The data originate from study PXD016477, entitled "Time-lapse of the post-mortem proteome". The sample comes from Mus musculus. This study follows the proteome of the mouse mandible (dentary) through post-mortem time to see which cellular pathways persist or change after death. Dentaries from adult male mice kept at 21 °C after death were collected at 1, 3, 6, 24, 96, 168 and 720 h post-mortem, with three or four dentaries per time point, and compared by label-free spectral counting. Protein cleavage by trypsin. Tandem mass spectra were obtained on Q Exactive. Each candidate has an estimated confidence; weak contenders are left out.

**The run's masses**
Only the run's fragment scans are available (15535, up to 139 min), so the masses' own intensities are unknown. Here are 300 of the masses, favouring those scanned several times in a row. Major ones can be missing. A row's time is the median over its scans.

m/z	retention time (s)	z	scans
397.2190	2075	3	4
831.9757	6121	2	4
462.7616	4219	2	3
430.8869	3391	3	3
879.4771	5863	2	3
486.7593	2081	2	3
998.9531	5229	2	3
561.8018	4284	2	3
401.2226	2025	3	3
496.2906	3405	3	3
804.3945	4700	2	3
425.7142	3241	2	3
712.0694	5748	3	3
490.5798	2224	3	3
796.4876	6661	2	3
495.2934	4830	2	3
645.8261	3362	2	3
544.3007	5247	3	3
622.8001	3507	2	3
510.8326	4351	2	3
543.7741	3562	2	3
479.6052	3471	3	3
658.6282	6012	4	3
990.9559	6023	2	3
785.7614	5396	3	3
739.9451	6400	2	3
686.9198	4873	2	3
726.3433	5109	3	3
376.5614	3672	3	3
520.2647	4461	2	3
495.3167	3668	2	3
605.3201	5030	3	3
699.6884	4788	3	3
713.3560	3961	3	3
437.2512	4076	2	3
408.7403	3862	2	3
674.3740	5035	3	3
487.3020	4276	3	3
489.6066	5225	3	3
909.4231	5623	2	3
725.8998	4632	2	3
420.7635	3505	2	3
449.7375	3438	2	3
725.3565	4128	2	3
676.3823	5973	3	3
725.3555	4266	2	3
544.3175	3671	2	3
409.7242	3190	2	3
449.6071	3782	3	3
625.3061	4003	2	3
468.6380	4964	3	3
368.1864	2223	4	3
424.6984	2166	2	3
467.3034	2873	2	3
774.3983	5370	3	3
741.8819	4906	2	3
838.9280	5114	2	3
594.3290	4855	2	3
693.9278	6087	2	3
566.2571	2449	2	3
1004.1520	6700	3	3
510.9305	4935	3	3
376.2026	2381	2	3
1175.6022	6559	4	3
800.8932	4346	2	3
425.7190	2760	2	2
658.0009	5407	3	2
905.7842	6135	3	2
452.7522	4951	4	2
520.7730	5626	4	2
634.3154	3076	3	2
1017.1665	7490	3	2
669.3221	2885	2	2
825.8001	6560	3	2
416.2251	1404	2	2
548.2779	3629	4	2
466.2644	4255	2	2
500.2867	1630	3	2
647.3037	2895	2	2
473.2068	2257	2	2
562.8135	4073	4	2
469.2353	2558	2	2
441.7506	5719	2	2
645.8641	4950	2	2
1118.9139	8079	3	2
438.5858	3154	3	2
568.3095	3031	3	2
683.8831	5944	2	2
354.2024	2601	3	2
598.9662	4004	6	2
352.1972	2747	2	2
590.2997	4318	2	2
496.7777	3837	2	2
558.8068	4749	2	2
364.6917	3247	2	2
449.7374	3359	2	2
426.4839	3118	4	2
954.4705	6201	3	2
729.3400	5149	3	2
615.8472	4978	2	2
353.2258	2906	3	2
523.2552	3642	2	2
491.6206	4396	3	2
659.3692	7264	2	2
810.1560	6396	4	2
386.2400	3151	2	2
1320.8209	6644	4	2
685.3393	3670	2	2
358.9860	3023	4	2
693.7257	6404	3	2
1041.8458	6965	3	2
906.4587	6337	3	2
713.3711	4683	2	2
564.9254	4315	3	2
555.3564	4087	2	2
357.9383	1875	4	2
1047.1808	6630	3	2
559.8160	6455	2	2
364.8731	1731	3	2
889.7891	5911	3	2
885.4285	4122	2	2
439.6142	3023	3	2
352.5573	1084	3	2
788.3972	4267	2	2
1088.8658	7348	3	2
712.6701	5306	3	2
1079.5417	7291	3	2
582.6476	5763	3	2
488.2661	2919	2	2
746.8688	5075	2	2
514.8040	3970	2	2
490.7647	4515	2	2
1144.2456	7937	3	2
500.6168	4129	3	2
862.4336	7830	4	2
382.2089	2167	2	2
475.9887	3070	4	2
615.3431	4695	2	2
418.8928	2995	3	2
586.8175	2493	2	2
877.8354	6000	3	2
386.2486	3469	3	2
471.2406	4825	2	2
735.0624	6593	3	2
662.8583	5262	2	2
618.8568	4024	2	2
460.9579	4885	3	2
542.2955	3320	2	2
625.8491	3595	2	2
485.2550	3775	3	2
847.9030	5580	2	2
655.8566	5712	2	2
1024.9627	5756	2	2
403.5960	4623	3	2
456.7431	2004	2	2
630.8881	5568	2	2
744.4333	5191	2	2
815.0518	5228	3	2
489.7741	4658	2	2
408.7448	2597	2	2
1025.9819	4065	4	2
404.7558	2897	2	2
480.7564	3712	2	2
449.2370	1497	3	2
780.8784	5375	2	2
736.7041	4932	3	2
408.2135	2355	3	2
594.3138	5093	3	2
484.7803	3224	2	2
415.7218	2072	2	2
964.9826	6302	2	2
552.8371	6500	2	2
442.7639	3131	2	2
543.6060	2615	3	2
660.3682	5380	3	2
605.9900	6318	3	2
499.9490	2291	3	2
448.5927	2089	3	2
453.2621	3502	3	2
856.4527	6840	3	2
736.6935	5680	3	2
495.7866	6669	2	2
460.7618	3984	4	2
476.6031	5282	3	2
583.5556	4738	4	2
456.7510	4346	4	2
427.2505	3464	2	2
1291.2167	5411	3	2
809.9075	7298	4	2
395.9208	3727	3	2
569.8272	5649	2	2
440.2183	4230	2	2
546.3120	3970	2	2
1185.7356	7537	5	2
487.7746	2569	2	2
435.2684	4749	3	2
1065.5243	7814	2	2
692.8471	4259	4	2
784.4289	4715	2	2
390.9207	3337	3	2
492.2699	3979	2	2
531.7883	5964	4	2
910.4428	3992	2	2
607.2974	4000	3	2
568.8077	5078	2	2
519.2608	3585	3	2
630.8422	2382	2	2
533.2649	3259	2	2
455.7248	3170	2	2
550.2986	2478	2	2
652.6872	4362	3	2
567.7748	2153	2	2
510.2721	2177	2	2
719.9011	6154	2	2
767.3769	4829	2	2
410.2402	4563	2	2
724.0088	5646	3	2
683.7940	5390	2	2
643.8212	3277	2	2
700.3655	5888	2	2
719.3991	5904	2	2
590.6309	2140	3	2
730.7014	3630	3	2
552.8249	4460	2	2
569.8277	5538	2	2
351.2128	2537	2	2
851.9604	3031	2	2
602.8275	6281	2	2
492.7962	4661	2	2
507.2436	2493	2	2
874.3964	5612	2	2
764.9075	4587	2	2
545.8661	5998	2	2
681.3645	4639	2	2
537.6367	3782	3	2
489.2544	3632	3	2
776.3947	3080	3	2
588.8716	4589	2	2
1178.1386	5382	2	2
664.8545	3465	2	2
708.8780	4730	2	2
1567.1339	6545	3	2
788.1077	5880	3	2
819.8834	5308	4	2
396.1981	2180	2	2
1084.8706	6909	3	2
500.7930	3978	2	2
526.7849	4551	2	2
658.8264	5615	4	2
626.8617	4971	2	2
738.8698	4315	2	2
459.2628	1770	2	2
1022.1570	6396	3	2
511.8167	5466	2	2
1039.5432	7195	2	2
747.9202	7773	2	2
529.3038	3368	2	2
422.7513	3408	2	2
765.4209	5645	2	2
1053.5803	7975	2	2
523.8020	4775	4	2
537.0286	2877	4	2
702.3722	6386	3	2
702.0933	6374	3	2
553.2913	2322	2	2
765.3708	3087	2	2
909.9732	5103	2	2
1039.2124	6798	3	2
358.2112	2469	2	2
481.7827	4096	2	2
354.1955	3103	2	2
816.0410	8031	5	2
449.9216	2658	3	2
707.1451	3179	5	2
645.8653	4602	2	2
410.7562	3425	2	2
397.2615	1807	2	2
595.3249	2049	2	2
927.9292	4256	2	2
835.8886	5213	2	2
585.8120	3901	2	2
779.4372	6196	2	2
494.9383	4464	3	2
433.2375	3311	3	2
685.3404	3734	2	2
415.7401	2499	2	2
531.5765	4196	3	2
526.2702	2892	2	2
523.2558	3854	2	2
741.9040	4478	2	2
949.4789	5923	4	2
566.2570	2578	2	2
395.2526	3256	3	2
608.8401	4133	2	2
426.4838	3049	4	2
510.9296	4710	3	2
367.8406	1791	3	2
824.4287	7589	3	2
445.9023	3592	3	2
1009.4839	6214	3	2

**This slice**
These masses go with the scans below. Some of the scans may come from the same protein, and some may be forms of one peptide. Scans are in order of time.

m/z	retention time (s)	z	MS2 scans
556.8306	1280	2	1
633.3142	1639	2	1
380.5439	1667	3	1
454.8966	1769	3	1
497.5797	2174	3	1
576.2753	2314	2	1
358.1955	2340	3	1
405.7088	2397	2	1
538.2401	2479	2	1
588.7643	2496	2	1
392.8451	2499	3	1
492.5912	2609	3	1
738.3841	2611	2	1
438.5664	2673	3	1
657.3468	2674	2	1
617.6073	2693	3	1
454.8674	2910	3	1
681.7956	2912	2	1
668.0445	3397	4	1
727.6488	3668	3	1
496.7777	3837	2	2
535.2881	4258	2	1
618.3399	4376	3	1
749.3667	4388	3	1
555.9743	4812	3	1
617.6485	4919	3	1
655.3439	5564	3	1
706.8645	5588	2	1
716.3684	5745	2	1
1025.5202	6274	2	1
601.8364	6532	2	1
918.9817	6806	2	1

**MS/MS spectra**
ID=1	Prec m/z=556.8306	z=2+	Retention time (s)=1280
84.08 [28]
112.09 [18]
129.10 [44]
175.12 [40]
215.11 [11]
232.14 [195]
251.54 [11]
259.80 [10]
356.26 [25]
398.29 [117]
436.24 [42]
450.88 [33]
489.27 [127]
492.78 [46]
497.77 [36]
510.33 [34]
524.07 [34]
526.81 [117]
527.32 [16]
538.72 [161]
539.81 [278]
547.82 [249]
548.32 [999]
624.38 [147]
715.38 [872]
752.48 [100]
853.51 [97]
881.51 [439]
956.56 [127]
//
Ranking: {"KLRPEKEGR": "99%"}
From: Extracellular matrix protein 2 (Ecm2, Q5FW85)
Identified fragments:
84.08 imm(K-NH3)
112.09 imm(R-NH3)
175.12 y(1)
215.11 y(2)-NH3
232.14 y(2)
398.29 b(3)
436.24 y(7)++
489.27 y(4)
492.78 y(8)++
547.82 precursor-H2O++
548.32 precursor-NH3++
624.38 b(5)
715.38 y(6)
752.48 b(6)
881.51 b(7)

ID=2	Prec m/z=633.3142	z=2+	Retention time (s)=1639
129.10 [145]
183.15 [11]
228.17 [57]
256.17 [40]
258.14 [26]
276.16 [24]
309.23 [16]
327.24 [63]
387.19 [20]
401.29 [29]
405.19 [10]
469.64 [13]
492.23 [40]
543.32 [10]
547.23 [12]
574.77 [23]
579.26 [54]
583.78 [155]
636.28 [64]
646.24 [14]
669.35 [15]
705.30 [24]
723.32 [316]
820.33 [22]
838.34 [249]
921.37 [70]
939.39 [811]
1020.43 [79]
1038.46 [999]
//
Ranking: {"VKVTDSGSSEEK": "99%"}
From: Osteopontin (Spp1, P10923)
Identified fragments:
129.10 y(1)-H2O
228.17 b(2)
258.14 y(2)-H2O
276.16 y(2)
309.23 b(3)-H2O
327.24 b(3)
387.19 y(3)-H2O
405.19 y(3)
492.23 y(4)
543.32 b(5)
579.26 y(5)
583.78 y(11)++
636.28 y(6)
669.35 b(7)-H2O
705.30 y(7)-H2O
723.32 y(7)
820.33 y(8)-H2O
838.34 y(8)
921.37 y(9)-H2O
939.39 y(9)
1038.46 y(10)

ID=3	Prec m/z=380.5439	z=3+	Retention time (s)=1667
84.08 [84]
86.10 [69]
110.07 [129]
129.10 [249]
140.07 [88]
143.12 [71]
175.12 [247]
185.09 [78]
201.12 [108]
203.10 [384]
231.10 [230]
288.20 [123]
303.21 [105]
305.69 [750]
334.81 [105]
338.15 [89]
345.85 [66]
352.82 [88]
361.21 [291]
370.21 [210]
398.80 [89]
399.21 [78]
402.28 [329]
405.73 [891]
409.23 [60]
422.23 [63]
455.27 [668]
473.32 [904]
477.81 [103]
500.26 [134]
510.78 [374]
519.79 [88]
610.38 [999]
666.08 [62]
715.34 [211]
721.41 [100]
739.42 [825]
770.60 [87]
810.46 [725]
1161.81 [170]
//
Ranking: {"TEVAEHAVKR": "99%"}
From: Factor VII-activating protease (Habp2, Q8K0D2)
Identified fragments:
84.08 imm(K-NH3)
110.07 imm(H)
175.12 y(1)
203.10 a(2)
231.10 b(2)
303.21 y(2)
305.69 y(5)++
338.15 internal AEH
361.21 y(6)-H2O++
370.21 y(6)++
402.28 y(3)
405.73 y(7)++
455.27 y(8)++
473.32 y(4)
510.78 y(9)-H2O++
519.79 y(9)++
610.38 y(5)
721.41 y(6)-H2O
739.42 y(6)
810.46 y(7)

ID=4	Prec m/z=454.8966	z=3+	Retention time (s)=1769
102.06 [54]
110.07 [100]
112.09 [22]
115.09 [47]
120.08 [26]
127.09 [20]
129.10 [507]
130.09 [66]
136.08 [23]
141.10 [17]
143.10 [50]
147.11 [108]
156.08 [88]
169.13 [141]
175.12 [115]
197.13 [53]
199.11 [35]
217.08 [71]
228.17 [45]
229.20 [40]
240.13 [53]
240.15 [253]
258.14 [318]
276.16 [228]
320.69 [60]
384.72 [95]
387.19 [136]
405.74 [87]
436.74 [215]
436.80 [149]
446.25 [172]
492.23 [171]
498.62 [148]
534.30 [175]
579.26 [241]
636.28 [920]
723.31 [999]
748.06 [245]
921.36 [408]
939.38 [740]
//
Relative to scan 2, the neutral mass is about 97.05 Da heavier. Shared peaks include scan 2's y(2), y(4), y(5), y(6), y(7) and y(9).
Ranking: {"PVKVTDSGSSEEK": "99%"}
From: Osteopontin (Spp1, P10923)
Identified fragments:
102.06 imm(E)
129.10 y(1)-H2O
130.09 y(1)-NH3
147.11 y(1)
169.13 a(2)
197.13 b(2)
217.08 internal TD
228.17 internal VK
258.14 y(2)-H2O
276.16 y(2)
320.69 b(6)++
387.19 y(3)-H2O
492.23 y(4)
579.26 y(5)
636.28 y(6)
723.31 y(7)
939.38 y(9)

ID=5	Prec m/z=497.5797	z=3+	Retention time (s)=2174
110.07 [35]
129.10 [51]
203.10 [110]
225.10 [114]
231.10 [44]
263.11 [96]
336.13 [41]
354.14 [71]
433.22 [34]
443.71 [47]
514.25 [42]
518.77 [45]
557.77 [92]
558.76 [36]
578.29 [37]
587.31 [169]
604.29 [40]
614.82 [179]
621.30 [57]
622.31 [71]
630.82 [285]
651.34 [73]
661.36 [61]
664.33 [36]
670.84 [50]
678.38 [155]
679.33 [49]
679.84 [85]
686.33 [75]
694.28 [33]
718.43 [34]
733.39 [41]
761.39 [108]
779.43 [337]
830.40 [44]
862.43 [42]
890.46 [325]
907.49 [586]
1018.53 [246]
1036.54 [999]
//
Ranking: {"TESHEQTFRVEK": "99%"}
From: Factor VII-activating protease (Habp2, Q8K0D2)
Identified fragments:
110.07 imm(H)
129.10 y(1)-H2O
203.10 a(2)
225.10 internal SH
231.10 b(2)
336.13 internal ESH-H2O
354.14 internal ESH
518.77 y(8)++
558.76 b(9)++
578.29 y(9)-H2O++
587.31 y(9)++
622.31 y(10)-NH3++
630.82 y(10)++
661.36 y(5)-NH3
678.38 y(5)
686.33 y(11)-H2O++
694.28 b(6)-H2O
779.43 y(6)
890.46 y(7)-NH3
907.49 y(7)
1018.53 y(8)-H2O
1036.54 y(8)

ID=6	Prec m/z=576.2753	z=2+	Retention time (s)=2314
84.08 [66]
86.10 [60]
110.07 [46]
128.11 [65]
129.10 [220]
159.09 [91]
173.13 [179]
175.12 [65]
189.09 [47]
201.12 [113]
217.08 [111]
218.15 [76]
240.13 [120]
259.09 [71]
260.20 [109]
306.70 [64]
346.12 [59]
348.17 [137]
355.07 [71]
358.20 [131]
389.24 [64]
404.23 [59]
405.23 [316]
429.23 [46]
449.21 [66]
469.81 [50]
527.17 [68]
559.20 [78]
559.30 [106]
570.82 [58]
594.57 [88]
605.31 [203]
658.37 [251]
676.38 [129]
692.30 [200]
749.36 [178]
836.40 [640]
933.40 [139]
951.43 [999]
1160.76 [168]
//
Ranking: {"VTDSGSSEEKL": "99%"}
From: Osteopontin (Spp1, P10923)
Identified fragments:
84.08 imm(K-NH3)
86.10 imm(L/I)
173.13 a(2)
189.09 internal TD-CO
201.12 b(2)
217.08 internal TD
259.09 internal EE
260.20 y(2)
346.12 internal SEE
389.24 y(3)
605.31 y(5)
836.40 y(8)
951.43 y(9)

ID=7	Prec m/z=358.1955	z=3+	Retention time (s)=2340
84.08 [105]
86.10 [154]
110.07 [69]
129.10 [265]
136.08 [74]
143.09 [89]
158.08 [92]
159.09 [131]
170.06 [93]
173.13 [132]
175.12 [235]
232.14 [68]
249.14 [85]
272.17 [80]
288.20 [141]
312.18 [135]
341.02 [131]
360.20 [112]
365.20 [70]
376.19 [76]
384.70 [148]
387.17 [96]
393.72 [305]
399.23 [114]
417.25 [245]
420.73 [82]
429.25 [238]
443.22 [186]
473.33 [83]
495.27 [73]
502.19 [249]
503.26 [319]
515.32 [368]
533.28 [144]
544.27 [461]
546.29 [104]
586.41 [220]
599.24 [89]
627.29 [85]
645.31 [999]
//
Ranking: {"WIKTTMHR": "99%"}
From: Factor VII-activating protease (Habp2, Q8K0D2)
Identified fragments:
84.08 imm(K-NH3)
86.10 imm(L/I)
110.07 imm(H)
159.09 imm(W)
175.12 y(1)
272.17 a(2)
312.18 y(2)
443.22 y(3)
544.27 y(4)
645.31 y(5)

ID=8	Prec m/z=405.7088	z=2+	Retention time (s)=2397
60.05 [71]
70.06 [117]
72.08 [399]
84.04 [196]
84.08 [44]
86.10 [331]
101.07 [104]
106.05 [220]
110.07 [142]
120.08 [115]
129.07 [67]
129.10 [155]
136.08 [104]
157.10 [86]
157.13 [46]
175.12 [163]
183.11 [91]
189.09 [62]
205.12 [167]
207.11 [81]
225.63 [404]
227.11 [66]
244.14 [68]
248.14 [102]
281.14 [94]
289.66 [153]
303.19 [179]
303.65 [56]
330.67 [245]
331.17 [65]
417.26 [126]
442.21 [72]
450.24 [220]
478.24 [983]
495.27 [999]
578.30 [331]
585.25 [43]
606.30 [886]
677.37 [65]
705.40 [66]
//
Ranking: {"SRSFQVS": "95%"}
From: Osteopontin (Spp1, P10923)
Identified fragments:
72.08 imm(V)
84.04 imm(Q-NH3)
101.07 imm(Q)
106.05 y(1)
120.08 imm(F)
205.12 y(2)
227.11 b(2)-NH3
244.14 b(2)
303.65 b(5)++
331.17 b(3)
450.24 a(4)
478.24 b(4)
578.30 a(5)
606.30 b(5)

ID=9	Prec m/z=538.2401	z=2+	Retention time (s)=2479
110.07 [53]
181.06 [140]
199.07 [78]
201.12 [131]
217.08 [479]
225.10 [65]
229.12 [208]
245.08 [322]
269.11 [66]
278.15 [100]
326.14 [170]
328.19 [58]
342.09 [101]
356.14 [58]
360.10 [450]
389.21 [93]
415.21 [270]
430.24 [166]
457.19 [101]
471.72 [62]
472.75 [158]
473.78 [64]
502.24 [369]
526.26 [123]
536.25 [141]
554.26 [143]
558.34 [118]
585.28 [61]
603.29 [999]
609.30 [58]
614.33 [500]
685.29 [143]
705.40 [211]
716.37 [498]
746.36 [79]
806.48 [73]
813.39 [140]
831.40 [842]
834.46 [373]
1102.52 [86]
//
Ranking: {"DEDLTSHMK": "99%"}
From: Osteopontin (Spp1, P10923)
Identified fragments:
110.07 imm(H)
201.12 internal DL-CO
217.08 a(2)
225.10 internal SH
229.12 internal DL
245.08 b(2)
269.11 internal HM
278.15 y(2)
326.14 internal TSH
342.09 b(3)-H2O
356.14 internal SHM
360.10 b(3)
415.21 y(3)
457.19 internal TSHM
471.72 y(8)-H2O++
502.24 y(4)
585.28 y(5)-H2O
603.29 y(5)
716.37 y(6)
813.39 y(7)-H2O
831.40 y(7)

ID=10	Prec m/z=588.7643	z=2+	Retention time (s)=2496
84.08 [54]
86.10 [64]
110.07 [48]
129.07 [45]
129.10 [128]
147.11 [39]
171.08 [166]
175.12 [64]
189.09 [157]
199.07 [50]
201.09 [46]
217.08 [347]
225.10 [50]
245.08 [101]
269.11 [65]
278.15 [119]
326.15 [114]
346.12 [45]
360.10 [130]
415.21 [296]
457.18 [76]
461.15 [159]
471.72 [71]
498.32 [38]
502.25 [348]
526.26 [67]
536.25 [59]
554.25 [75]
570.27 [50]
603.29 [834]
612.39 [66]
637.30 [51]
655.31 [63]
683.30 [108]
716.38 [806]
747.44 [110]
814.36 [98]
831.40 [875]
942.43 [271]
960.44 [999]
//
Relative to scan 9, this peptide measures about 101.05 Da heavier. The peaks in common include that scan's y(2), y(3), y(4), y(5), y(6) and y(7). Shifted by that mass: that scan's b(2) to 346.12 (b(3) here), b(3) to 461.15 (b(4) here).
Ranking: {"TDEDLTSHMK": "99%"}
From: Osteopontin (Spp1, P10923)
Identified fragments:
84.08 imm(K-NH3)
86.10 imm(L/I)
110.07 imm(H)
129.10 y(1)-H2O
147.11 y(1)
189.09 a(2)
199.07 b(2)-H2O
217.08 b(2)
225.10 internal SH
245.08 internal DE
269.11 internal HM
278.15 y(2)
326.15 internal TSH
346.12 b(3)
360.10 internal DED
415.21 y(3)
457.18 internal TSHM
461.15 b(4)
471.72 y(8)-H2O++
502.25 y(4)
603.29 y(5)
716.38 y(6)
831.40 y(7)
942.43 y(8)-H2O
960.44 y(8)

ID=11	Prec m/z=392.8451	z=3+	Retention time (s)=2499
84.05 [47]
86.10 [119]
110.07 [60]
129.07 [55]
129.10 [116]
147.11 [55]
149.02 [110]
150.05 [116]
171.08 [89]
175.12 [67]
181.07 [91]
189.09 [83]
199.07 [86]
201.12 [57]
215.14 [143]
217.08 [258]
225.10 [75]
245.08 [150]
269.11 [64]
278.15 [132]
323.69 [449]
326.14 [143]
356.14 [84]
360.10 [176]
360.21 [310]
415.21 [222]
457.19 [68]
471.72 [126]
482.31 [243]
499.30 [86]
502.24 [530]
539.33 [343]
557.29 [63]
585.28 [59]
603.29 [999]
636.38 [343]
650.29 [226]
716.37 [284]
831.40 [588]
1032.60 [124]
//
Same neutral mass as scan 10, in a different charge state and at about the same time. Shared peaks include scan 10's b(2), y(1), y(2), y(3), y(4), y(5), y(6) and y(7).
Ranking: {"TDEDLTSHMK": "99%"}
From: Osteopontin (Spp1, P10923)
Identified fragments:
86.10 imm(L/I)
110.07 imm(H)
129.10 y(1)-H2O
147.11 y(1)
189.09 a(2)
199.07 b(2)-H2O
215.14 internal LT
217.08 b(2)
225.10 internal SH
245.08 internal DE
269.11 internal HM
278.15 y(2)
326.14 internal TSH
356.14 internal SHM
360.10 internal DED
415.21 y(3)
457.19 internal TSHM
471.72 y(8)-H2O++
502.24 y(4)
585.28 y(5)-H2O
603.29 y(5)
716.37 y(6)
831.40 y(7)

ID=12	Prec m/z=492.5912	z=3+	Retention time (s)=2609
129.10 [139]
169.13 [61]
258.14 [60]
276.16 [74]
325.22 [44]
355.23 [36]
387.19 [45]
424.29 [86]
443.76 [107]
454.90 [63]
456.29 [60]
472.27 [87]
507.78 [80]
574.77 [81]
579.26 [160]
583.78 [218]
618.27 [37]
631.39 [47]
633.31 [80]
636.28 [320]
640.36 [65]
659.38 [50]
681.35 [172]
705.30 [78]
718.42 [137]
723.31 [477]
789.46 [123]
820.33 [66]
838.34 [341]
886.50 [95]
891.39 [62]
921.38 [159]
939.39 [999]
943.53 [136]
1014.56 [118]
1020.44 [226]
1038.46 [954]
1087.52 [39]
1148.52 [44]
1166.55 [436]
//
Compared with scan 4, the neutral mass is about 113.08 Da heavier. Shared peaks include scan 4's y(2), y(5), y(6), y(7) and y(9).
Ranking: {"LPVKVTDSGSSEEK": "99%"}
From: Osteopontin (Spp1, P10923)
Identified fragments:
129.10 y(1)-H2O
258.14 y(2)-H2O
276.16 y(2)
325.22 internal PVK
387.19 y(3)-H2O
424.29 internal PVKV
454.90 y(13)+++
574.77 y(11)-H2O++
579.26 y(5)
583.78 y(11)++
618.27 y(6)-H2O
633.31 y(12)++
636.28 y(6)
640.36 internal PVKVTD
705.30 y(7)-H2O
723.31 y(7)
820.33 y(8)-H2O
838.34 y(8)
921.38 y(9)-H2O
939.39 y(9)
1020.44 y(10)-H2O
1038.46 y(10)
1166.55 y(11)

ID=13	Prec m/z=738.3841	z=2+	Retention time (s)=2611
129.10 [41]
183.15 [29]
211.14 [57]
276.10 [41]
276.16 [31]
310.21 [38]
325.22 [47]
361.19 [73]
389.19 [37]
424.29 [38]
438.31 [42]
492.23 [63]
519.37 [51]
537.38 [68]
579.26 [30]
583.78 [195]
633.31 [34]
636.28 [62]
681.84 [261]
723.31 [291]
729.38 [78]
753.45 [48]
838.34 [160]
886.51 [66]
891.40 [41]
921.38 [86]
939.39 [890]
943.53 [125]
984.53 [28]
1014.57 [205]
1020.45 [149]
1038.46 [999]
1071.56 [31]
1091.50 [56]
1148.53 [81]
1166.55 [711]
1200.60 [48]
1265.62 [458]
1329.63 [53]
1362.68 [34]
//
Same neutral mass as scan 12, at another charge and at about the same time. The peaks in common include scan 12's y(5), y(6), y(7), y(8), y(9), y(10), y(11) and y(11)++.
Ranking: {"LPVKVTDSGSSEEK": "99%"}
From: Osteopontin (Spp1, P10923)
Identified fragments:
129.10 y(1)-H2O
183.15 a(2)
211.14 b(2)
276.16 y(2)
310.21 b(3)
325.22 internal PVK
424.29 internal PVKV
438.31 b(4)
492.23 y(4)
519.37 b(5)-H2O
537.38 b(5)
579.26 y(5)
583.78 y(11)++
636.28 y(6)
681.84 y(13)++
723.31 y(7)
729.38 precursor-H2O++
753.45 b(7)
838.34 y(8)
921.38 y(9)-H2O
939.39 y(9)
984.53 b(10)
1020.45 y(10)-H2O
1038.46 y(10)
1166.55 y(11)
1200.60 b(12)
1265.62 y(12)
1362.68 y(13)

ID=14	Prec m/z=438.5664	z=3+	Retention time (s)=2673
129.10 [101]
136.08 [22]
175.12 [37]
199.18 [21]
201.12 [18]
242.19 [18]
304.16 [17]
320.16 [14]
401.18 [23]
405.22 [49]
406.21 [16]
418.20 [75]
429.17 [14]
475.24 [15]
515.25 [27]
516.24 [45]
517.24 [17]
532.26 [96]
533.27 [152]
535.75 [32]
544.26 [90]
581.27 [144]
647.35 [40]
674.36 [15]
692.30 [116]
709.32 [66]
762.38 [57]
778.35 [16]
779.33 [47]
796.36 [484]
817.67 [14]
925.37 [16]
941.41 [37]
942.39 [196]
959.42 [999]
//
Ranking: {"ILKYSQYNER": "99%"}
From: Factor VII-activating protease (Habp2, Q8K0D2)
Identified fragments:
136.08 imm(Y)
175.12 y(1)
199.18 a(2)
242.19 internal LK
304.16 y(2)
401.18 y(3)-NH3
418.20 y(3)
535.75 y(8)-NH3++
544.26 y(8)++
581.27 y(4)
692.30 y(5)-NH3
709.32 y(5)
778.35 y(6)-H2O
779.33 y(6)-NH3
796.36 y(6)
941.41 y(7)-H2O
942.39 y(7)-NH3
959.42 y(7)

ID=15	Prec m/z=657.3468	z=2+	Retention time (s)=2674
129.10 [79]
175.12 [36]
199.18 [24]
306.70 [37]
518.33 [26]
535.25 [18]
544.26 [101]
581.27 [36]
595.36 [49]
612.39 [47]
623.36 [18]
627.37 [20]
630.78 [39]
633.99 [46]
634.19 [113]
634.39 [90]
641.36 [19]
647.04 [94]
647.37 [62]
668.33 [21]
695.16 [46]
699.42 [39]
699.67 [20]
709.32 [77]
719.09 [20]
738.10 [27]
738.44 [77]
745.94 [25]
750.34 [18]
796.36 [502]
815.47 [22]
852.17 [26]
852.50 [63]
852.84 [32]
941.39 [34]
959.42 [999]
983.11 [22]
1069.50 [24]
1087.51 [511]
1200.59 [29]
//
The same neutral mass as scan 14, in a different charge state and at about the same time. The peaks in common include scan 14's y(1), y(4), y(5), y(6), y(7) and y(8)++.
Ranking: {"ILKYSQYNER": "99%"}
From: Factor VII-activating protease (Habp2, Q8K0D2)
Identified fragments:
175.12 y(1)
199.18 a(2)
518.33 b(4)
535.25 y(8)-H2O++
544.26 y(8)++
581.27 y(4)
709.32 y(5)
796.36 y(6)
959.42 y(7)
1069.50 y(8)-H2O
1087.51 y(8)
1200.59 y(9)

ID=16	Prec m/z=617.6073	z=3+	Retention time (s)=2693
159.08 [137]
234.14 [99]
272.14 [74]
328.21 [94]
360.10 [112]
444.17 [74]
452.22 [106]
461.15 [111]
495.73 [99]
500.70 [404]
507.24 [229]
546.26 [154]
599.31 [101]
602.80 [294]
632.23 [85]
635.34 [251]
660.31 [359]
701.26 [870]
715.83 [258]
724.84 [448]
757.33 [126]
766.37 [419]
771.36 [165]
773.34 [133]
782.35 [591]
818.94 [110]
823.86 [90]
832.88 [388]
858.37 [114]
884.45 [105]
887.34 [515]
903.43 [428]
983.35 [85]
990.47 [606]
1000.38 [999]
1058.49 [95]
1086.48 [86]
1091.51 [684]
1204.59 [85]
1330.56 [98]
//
Ranking: {"DATDEDLTSHMKSGESK": "99%"}
From: Osteopontin (Spp1, P10923)
Identified fragments:
159.08 a(2)
234.14 y(2)
360.10 internal DED
452.22 y(8)++
461.15 internal TDED
495.73 y(9)++
507.24 y(5)
546.26 y(10)++
602.80 y(11)++
635.34 y(6)
660.31 y(12)++
715.83 y(13)-H2O++
724.84 y(13)++
766.37 y(7)
773.34 y(14)-H2O++
782.35 y(14)++
823.86 y(15)-H2O++
832.88 y(15)++
903.43 y(8)
990.47 y(9)
1091.51 y(10)
1204.59 y(11)

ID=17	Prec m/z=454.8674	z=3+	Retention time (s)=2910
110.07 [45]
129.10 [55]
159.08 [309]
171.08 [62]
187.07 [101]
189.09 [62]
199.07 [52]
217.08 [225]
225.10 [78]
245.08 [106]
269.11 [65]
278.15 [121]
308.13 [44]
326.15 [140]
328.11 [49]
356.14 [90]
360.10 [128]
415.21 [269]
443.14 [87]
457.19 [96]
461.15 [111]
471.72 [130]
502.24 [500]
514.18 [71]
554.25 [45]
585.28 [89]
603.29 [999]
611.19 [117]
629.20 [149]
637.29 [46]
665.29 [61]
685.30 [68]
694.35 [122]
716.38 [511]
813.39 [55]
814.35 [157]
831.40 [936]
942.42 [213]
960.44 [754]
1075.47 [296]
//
Relative to scan 10, the neutral mass is about 186.07 Da heavier. The peaks in common include scan 10's y(2), y(3), y(4), y(5), y(6), y(7) and y(8).
Ranking: {"DATDEDLTSHMK": "99%"}
From: Osteopontin (Spp1, P10923)
Identified fragments:
110.07 imm(H)
129.10 y(1)-H2O
159.08 a(2)
171.08 internal TS-H2O
187.07 b(2)
189.09 internal TS
199.07 internal TD-H2O
217.08 internal TD
225.10 internal SH
245.08 internal DE
269.11 internal HM
278.15 y(2)
308.13 internal TSH-H2O
326.15 internal TSH
356.14 internal SHM
360.10 internal DED
415.21 y(3)
457.19 internal TSHM
461.15 internal TDED
471.72 y(8)-H2O++
502.24 y(4)
514.18 b(5)-H2O
585.28 y(5)-H2O
603.29 y(5)
629.20 b(6)-H2O
716.38 y(6)
813.39 y(7)-H2O
831.40 y(7)
960.44 y(8)
1075.47 y(9)

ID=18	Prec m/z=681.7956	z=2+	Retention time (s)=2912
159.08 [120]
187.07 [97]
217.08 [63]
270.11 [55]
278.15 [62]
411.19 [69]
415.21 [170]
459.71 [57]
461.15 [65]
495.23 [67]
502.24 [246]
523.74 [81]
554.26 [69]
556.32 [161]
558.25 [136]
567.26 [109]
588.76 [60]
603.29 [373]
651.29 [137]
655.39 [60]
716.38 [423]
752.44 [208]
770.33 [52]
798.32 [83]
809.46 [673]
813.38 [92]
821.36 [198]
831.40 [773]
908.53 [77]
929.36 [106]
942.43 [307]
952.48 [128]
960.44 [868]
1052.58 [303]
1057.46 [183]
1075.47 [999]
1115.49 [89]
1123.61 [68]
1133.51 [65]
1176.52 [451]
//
Same neutral mass as scan 17, at another charge and at about the same time. Recurring here: scan 17's y(2), y(3), y(4), y(5), y(6), y(7), y(8) and y(9).
Ranking: {"DATDEDLTSHMK": "99%"}
From: Osteopontin (Spp1, P10923)
Identified fragments:
159.08 a(2)
187.07 b(2)
217.08 internal TD
270.11 b(3)-H2O
278.15 y(2)
415.21 y(3)
461.15 internal TDED
502.24 y(4)
588.76 y(10)++
603.29 y(5)
716.38 y(6)
831.40 y(7)
942.43 y(8)-H2O
960.44 y(8)
1057.46 y(9)-H2O
1075.47 y(9)
1176.52 y(10)

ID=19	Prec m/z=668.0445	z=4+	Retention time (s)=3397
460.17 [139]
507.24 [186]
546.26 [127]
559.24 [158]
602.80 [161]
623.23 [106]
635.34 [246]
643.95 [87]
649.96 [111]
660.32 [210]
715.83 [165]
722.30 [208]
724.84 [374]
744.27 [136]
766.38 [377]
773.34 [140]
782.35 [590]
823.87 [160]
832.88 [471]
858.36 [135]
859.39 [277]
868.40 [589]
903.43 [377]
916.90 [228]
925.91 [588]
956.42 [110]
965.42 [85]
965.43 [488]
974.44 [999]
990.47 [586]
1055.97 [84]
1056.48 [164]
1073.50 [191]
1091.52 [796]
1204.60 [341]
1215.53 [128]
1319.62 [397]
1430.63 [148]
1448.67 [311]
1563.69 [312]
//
Relative to scan 16, this peptide measures about 818.35 Da heavier. The peaks in common include scan 16's y(10), y(10)++, y(11), y(11)++, y(12)++, y(13)++, y(14)++ and y(15)++.
Ranking: {"VSDEQYPDATDEDLTSHMKSGESK": "99%"}
From: Osteopontin (Spp1, P10923)
Identified fragments:
460.17 internal SDEQ
507.24 y(5)
546.26 y(10)++
559.24 b(5)
602.80 y(11)++
635.34 y(6)
649.96 y(18)+++
660.32 y(12)++
715.83 y(13)-H2O++
722.30 b(6)
724.84 y(13)++
766.38 y(7)
773.34 y(14)-H2O++
782.35 y(14)++
823.87 y(15)-H2O++
832.88 y(15)++
859.39 y(16)-H2O++
868.40 y(16)++
903.43 y(8)
916.90 y(17)-H2O++
925.91 y(17)++
965.43 y(18)-H2O++
974.44 y(18)++
990.47 y(9)
1055.97 y(19)++
1073.50 y(10)-H2O
1091.52 y(10)
1204.60 y(11)
1319.62 y(12)
1448.67 y(13)
1563.69 y(14)

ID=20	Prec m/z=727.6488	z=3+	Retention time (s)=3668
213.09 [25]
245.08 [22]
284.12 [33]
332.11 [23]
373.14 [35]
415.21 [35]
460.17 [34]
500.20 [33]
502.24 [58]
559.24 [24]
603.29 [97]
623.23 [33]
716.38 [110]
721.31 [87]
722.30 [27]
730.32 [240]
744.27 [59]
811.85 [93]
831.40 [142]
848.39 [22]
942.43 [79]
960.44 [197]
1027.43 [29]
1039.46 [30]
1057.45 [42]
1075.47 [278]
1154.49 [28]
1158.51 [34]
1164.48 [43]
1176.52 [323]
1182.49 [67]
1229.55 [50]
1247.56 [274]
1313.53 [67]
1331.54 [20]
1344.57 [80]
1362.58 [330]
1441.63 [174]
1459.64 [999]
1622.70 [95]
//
Relative to scan 19, the neutral mass is about 488.22 Da lighter. Recurring here: scan 19's b(5) and b(6). Shifted by that mass: that scan's y(8) to 415.21 (y(3) here), y(9) to 502.24 (y(4) here), y(10) to 603.29 (y(5) here), y(11) to 716.38 (y(6) here), y(12) to 831.40 (y(7) here).
Ranking: {"VSDEQYPDATDEDLTSHMK": "99%"}
From: Osteopontin (Spp1, P10923)
Identified fragments:
213.09 internal PD
245.08 internal DE
284.12 b(3)-H2O
332.11 internal SDE
373.14 internal DEQ
415.21 y(3)
460.17 internal SDEQ
500.20 internal PDATD
502.24 y(4)
559.24 b(5)
603.29 y(5)
716.38 y(6)
721.31 y(13)-H2O++
722.30 b(6)
730.32 y(13)++
811.85 y(14)++
831.40 y(7)
942.43 y(8)-H2O
960.44 y(8)
1057.45 y(9)-H2O
1075.47 y(9)
1158.51 y(10)-H2O
1176.52 y(10)
1229.55 y(11)-H2O
1247.56 y(11)
1344.57 y(12)-H2O
1362.58 y(12)
1441.63 y(13)-H2O
1459.64 y(13)
1622.70 y(14)

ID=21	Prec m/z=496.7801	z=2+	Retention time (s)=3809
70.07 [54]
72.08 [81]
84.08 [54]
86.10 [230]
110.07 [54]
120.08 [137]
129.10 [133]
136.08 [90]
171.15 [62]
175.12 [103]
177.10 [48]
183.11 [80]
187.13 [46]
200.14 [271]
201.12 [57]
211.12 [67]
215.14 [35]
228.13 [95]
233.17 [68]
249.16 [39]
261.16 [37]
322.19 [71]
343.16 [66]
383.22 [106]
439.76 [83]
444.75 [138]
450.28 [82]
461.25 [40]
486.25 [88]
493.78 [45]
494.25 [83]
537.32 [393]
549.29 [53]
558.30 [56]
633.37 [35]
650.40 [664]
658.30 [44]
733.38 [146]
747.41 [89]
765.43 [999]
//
Ranking: {"NLDLSKFR": "99%"}
From: NADH dehydrogenase [ubiquinone] flavoprotein 3, mitochondrial (Ndufv3, Q8BK30)
Identified fragments:
84.08 imm(K-NH3)
86.10 imm(L/I)
120.08 imm(F)
175.12 y(1)
183.11 internal LS-H2O
200.14 a(2)
201.12 internal LS
228.13 b(2)
322.19 y(2)
343.16 b(3)
383.22 y(6)++
439.76 y(7)++
450.28 y(3)
537.32 y(4)
633.37 y(5)-NH3
650.40 y(5)
765.43 y(6)

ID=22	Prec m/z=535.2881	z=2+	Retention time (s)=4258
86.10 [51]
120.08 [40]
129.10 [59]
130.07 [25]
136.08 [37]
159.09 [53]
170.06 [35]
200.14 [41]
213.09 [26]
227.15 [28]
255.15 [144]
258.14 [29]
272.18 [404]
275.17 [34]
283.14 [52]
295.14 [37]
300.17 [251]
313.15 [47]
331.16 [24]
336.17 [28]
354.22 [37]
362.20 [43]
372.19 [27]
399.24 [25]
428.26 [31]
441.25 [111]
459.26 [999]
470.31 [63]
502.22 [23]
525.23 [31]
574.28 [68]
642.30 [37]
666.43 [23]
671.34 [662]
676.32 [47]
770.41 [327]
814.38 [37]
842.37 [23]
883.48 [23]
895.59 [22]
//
Ranking: {"WLVPDPSQK": "99%"}
From: Osteopontin (Spp1, P10923)
Identified fragments:
86.10 imm(L/I)
129.10 y(1)-H2O
159.09 imm(W)
213.09 internal PD
258.14 y(2)-NH3
272.18 a(2)
275.17 y(2)
295.14 internal PSQ-H2O
300.17 b(2)
313.15 internal PSQ
336.17 y(6)++
362.20 y(3)
399.24 b(3)
441.25 y(4)-H2O
459.26 y(4)
525.23 internal PDPSQ
574.28 y(5)
671.34 y(6)
770.41 y(7)
883.48 y(8)

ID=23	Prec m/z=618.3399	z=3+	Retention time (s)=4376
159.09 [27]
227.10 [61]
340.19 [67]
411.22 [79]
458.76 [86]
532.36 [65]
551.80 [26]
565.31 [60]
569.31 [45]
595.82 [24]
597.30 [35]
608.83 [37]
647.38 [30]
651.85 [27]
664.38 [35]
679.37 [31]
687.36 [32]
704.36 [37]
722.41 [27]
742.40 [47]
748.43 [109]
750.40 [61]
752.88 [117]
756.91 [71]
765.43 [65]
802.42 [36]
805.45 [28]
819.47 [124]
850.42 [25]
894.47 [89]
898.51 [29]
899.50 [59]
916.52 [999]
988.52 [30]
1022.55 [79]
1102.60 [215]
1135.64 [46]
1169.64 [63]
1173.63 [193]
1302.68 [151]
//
Ranking: {"EQELSKLKETVYNLR via the M+3 peak": "85%", "something unlisted": "15%"}
From: Golgi integral membrane protein 4 (Golim4, Q8BXA1)
Identified fragments:
565.31 y(4)
664.38 y(5)
765.43 y(6)
894.47 y(7)
1022.55 y(8)
1135.64 y(9)

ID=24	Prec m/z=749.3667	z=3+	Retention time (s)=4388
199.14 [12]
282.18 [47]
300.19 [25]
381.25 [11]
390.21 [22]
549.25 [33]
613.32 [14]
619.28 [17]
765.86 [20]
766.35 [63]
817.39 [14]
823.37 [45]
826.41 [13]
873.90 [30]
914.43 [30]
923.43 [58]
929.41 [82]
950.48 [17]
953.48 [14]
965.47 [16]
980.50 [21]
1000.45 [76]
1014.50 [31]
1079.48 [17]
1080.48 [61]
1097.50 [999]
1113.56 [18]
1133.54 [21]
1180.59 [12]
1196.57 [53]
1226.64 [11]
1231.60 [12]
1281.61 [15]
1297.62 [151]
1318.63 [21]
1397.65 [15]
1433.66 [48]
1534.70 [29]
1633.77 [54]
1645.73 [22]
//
Ranking: {"VTDSGSSEEKLYSLHPDPIAT": "90%"}
From: Osteopontin (Spp1, P10923)
Identified fragments:
613.32 y(6)
817.39 b(15)++
914.43 b(17)-H2O++
923.43 b(17)++
950.48 y(9)
1014.50 y(19)-H2O++
1113.56 y(10)
1133.54 b(11)
1226.64 y(11)
1633.77 b(15)

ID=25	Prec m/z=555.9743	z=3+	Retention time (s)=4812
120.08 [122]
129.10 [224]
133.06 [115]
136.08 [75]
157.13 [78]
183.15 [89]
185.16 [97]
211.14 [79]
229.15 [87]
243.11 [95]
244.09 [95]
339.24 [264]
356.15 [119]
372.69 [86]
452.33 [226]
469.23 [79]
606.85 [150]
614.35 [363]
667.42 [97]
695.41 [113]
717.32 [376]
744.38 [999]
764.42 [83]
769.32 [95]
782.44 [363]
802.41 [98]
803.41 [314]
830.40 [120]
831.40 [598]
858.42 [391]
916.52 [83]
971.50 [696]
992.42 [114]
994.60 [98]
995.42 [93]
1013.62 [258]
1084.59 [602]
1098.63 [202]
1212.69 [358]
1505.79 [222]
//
Ranking: {"DQPLKILNPEEIEK": "90%"}
From: Proteasome subunit alpha type-7 (Psma7, Q9Z2U0)
Identified fragments:
129.10 y(1)-H2O
244.09 b(2)
339.24 internal PLK
356.15 internal PEE
372.69 y(6)++
469.23 internal PEEI
606.85 y(10)++
695.41 b(6)
744.38 y(6)
858.42 y(7)
971.50 y(8)
1084.59 y(9)
1212.69 y(10)

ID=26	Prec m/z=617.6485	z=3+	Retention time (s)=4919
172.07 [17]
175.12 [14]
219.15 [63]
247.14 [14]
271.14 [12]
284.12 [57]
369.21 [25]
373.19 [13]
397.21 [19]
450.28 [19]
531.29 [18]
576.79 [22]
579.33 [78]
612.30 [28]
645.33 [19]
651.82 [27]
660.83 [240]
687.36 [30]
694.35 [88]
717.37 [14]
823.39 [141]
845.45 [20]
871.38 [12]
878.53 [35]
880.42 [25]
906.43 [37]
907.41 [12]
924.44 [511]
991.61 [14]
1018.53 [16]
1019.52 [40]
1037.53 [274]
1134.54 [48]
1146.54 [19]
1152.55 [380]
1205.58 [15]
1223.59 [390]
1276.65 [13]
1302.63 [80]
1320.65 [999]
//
Ranking: {"FVGNLPADITEDEFKR": "99%"}
From: Splicing factor, proline- and glutamine-rich (Sfpq, Q8VIJ6)
Identified fragments:
172.07 internal GN
175.12 y(1)
219.15 a(2)
247.14 b(2)
271.14 internal VGN
284.12 internal PAD
397.21 internal LPAD
450.28 y(3)
531.29 b(5)
576.79 y(9)++
579.33 y(4)
612.30 y(10)++
651.82 y(11)-H2O++
660.83 y(11)++
694.35 y(5)
717.37 y(12)++
823.39 y(6)
906.43 y(7)-H2O
907.41 y(7)-NH3
924.44 y(7)
1019.52 y(8)-H2O
1037.53 y(8)
1134.54 y(9)-H2O
1152.55 y(9)
1205.58 y(10)-H2O
1223.59 y(10)
1302.63 y(11)-H2O
1320.65 y(11)

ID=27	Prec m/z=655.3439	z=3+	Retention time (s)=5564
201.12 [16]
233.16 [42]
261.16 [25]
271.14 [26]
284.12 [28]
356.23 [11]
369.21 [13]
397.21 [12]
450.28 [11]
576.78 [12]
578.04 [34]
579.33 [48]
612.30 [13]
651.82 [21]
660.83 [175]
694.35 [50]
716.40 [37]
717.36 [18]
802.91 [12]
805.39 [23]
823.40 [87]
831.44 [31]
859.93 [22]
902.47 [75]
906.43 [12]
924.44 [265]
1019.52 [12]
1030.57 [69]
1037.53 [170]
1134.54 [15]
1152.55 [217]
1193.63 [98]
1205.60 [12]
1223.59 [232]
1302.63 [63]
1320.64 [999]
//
Compared with scan 26, this peptide measures about 113.09 Da heavier. Recurring here: that scan's y(7), y(8), y(9), y(9)++, y(10), y(10)++, y(11) and y(11)++.
Ranking: {"LFVGNLPADITEDEFKR": "99%"}
From: Splicing factor, proline- and glutamine-rich (Sfpq, Q8VIJ6)
Identified fragments:
233.16 a(2)
261.16 b(2)
271.14 internal VGN
284.12 internal PAD
397.21 internal LPAD
450.28 y(3)
576.78 y(9)++
579.33 y(4)
612.30 y(10)++
651.82 y(11)-H2O++
660.83 y(11)++
694.35 y(5)
802.91 y(14)++
805.39 y(6)-H2O
823.40 y(6)
906.43 y(7)-H2O
924.44 y(7)
1019.52 y(8)-H2O
1037.53 y(8)
1134.54 y(9)-H2O
1152.55 y(9)
1223.59 y(10)
1302.63 y(11)-H2O
1320.64 y(11)

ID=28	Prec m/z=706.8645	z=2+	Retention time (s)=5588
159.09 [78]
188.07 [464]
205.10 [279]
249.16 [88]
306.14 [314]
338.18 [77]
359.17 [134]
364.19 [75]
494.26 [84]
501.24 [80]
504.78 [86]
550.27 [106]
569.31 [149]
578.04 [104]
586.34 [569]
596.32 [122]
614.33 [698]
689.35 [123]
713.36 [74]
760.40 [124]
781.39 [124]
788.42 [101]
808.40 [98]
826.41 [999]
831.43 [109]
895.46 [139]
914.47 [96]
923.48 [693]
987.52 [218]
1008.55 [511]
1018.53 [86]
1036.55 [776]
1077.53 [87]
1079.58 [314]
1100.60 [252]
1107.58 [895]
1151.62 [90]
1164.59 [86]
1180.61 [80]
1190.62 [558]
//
Ranking: {"LYSLHPDPIATW": "95%"}
From: Osteopontin (Spp1, P10923)
Identified fragments:
159.09 imm(W)
205.10 y(1)
249.16 a(2)
306.14 y(2)
338.18 internal SLH
359.17 y(3)-H2O
364.19 b(3)
494.26 internal PDPIA
501.24 internal YSLH
569.31 y(5)-H2O
586.34 a(5)
596.32 b(5)-H2O
614.33 b(5)
781.39 y(7)-H2O
808.40 b(7)-H2O
826.41 b(7)
1008.55 a(9)
1018.53 b(9)-H2O
1036.55 b(9)
1107.58 b(10)
1190.62 b(11)-H2O

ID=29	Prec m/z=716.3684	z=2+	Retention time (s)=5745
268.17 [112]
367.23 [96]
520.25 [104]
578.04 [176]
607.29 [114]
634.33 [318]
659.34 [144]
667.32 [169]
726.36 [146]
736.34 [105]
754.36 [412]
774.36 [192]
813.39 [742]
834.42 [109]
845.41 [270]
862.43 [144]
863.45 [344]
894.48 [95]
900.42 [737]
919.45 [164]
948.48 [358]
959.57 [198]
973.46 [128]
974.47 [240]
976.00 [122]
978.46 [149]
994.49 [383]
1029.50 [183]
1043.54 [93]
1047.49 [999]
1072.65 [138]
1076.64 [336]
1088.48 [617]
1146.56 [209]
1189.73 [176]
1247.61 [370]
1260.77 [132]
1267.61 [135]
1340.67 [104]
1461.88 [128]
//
Ranking: {"AITVFSPDGHLFQ": "90%"}
From: Proteasome subunit alpha type-7 (Psma7, Q9Z2U0) (or a close relative)
Identified fragments:
268.17 b(3)-H2O
367.23 b(4)-H2O
520.25 internal PDGHL
634.33 b(12)-H2O++
667.32 internal PDGHLF
813.39 y(7)
900.42 y(8)
1047.49 y(9)
1146.56 y(10)
1247.61 y(11)

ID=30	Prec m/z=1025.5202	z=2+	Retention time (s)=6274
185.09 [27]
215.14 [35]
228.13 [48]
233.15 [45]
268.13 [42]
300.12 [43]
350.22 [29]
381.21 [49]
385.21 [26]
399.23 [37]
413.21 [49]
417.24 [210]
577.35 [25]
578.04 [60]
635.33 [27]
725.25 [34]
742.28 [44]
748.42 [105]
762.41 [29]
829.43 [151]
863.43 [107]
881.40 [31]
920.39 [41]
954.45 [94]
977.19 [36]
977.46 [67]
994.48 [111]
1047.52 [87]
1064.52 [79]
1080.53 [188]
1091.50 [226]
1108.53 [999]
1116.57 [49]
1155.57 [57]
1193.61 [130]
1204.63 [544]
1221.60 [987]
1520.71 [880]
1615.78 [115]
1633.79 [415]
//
Ranking: {"LNMDGNNLVHIPSDLPSTL": "90%"}
From: Extracellular matrix protein 2 (Ecm2, Q5FW85)
Identified fragments:
185.09 internal PS
215.14 y(2)-H2O
228.13 b(2)
233.15 y(2)
300.12 internal PSD
350.22 internal LVH
399.23 y(4)-H2O
413.21 internal IPSD
417.24 y(4)
742.28 b(7)-NH3
829.43 y(8)
1080.53 a(10)
1091.50 b(10)-NH3
1108.53 b(10)
1193.61 a(11)
1221.60 b(11)
1520.71 b(14)
1615.78 b(15)-H2O
1633.79 b(15)

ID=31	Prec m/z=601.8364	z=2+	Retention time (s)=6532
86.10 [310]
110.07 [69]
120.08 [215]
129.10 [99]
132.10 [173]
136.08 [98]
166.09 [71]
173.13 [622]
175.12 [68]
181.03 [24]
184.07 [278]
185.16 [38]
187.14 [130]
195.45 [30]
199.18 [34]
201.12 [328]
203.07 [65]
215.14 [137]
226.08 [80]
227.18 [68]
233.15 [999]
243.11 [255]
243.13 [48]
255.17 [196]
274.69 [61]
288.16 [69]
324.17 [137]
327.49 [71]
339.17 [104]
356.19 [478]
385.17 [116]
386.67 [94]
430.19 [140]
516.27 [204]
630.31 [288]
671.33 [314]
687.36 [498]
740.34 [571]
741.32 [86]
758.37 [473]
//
Ranking: {"SLSDLNQLVTL": "99%"}
From: Extracellular matrix protein 2 (Ecm2, Q5FW85)
Identified fragments:
86.10 imm(L/I)
132.10 y(1)
173.13 a(2)
201.12 b(2)
203.07 internal SD
215.14 y(2)-H2O
233.15 y(2)
243.11 internal NQ
288.16 b(3)
356.19 internal LNQ
385.17 b(4)-H2O
430.19 internal SDLN
516.27 b(5)
630.31 b(6)
758.37 b(7)

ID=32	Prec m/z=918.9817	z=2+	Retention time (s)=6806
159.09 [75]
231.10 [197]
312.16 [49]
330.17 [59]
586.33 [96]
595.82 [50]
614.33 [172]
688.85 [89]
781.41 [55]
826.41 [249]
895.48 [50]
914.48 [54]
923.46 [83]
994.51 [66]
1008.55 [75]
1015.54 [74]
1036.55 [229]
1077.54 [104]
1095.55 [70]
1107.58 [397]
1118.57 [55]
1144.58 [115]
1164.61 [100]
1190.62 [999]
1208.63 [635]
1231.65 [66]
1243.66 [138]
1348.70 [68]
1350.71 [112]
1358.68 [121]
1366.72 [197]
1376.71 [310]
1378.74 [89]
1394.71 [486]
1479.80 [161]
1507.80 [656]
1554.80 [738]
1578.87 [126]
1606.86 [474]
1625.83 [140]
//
Compared with scan 28, this peptide measures about 424.23 Da heavier. The peaks in common include scan 28's b(5), b(7), b(9) and b(10).
Ranking: {"LYSLHPDPIATWLVPD": "99%"}
From: Osteopontin (Spp1, P10923)
Identified fragments:
159.09 imm(W)
231.10 y(2)
312.16 y(3)-H2O
330.17 y(3)
586.33 a(5)
595.82 b(11)-H2O++
614.33 b(5)
688.85 b(12)-H2O++
826.41 b(7)
923.46 b(8)
1008.55 a(9)
1036.55 b(9)
1107.58 b(10)
1190.62 b(11)-H2O
1208.63 b(11)
1366.72 a(12)
1376.71 b(12)-H2O
1394.71 b(12)
1479.80 a(13)
1507.80 b(13)
1578.87 a(14)
1606.86 b(14)

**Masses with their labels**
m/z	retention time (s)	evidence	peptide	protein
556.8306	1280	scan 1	KLRPEKEGR	Ecm2
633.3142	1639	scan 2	VKVTDSGSSEEK	Spp1
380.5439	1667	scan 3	TEVAEHAVKR	Habp2
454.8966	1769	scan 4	PVKVTDSGSSEEK	Spp1
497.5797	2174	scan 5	TESHEQTFRVEK	Habp2
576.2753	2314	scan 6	VTDSGSSEEKL	Spp1
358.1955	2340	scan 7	WIKTTMHR	Habp2
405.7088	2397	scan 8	SRSFQVS	Spp1
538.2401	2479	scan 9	DEDLTSHMK	Spp1
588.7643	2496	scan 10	TDEDLTSHMK	Spp1
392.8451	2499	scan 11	TDEDLTSHMK	Spp1
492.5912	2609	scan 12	LPVKVTDSGSSEEK	Spp1
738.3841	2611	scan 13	LPVKVTDSGSSEEK	Spp1
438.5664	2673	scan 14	ILKYSQYNER	Habp2
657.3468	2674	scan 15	ILKYSQYNER	Habp2
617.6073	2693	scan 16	DATDEDLTSHMKSGESK	Spp1
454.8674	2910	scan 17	DATDEDLTSHMK	Spp1
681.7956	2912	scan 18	DATDEDLTSHMK	Spp1
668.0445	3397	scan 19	VSDEQYPDATDEDLTSHMKSGESK	Spp1
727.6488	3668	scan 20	VSDEQYPDATDEDLTSHMK	Spp1
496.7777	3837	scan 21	NLDLSKFR	Ndufv3
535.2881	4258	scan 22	WLVPDPSQK	Spp1
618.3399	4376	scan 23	EQELSKLKETVYNLR via the M+3 peak	Golim4
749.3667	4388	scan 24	VTDSGSSEEKLYSLHPDPIAT	Spp1
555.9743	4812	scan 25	DQPLKILNPEEIEK	Psma7
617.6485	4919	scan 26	FVGNLPADITEDEFKR	Sfpq
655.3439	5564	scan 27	LFVGNLPADITEDEFKR	Sfpq
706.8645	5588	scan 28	LYSLHPDPIATW	Spp1
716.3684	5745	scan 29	AITVFSPDGHLFQ	Psma7 (or a close relative)
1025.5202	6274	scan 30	LNMDGNNLVHIPSDLPSTL	Ecm2
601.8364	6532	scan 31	SLSDLNQLVTL	Ecm2
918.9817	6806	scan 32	LYSLHPDPIATWLVPD	Spp1

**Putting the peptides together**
- Scans 1, 30 and 31: 3 peptides of Extracellular matrix protein 2 (Ecm2, Q5FW85). These scans cover residues 218-226, 369-387 and 404-414 of its 670 residues.
- Scans 2, 4, 6, 8, 9, 10, 11, 12, 13, 16, 17, 18, 19, 20, 22, 24, 28 and 32: 15 peptides of Osteopontin (Spp1, P10923). These scans cover residues 17-50 and 156-184 of its 294 residues.
- Scans 3, 5, 7, 14 and 15: 4 peptides of Factor VII-activating protease (Habp2, Q8K0D2). These scans cover residues 302-311, 381-402 and 547-554 of its 558 residues.
- Scans 25 and 29: 2 peptides of Proteasome subunit alpha type-7 (Psma7, Q9Z2U0). These scans cover residues 6-18 and 214-227 of its 248 residues. 1 of the peptides could also come from a close relative.
- Scans 26 and 27: 2 peptides of Splicing factor, proline- and glutamine-rich (Sfpq, Q8VIJ6). These scans cover residues 291-307 of its 699 residues.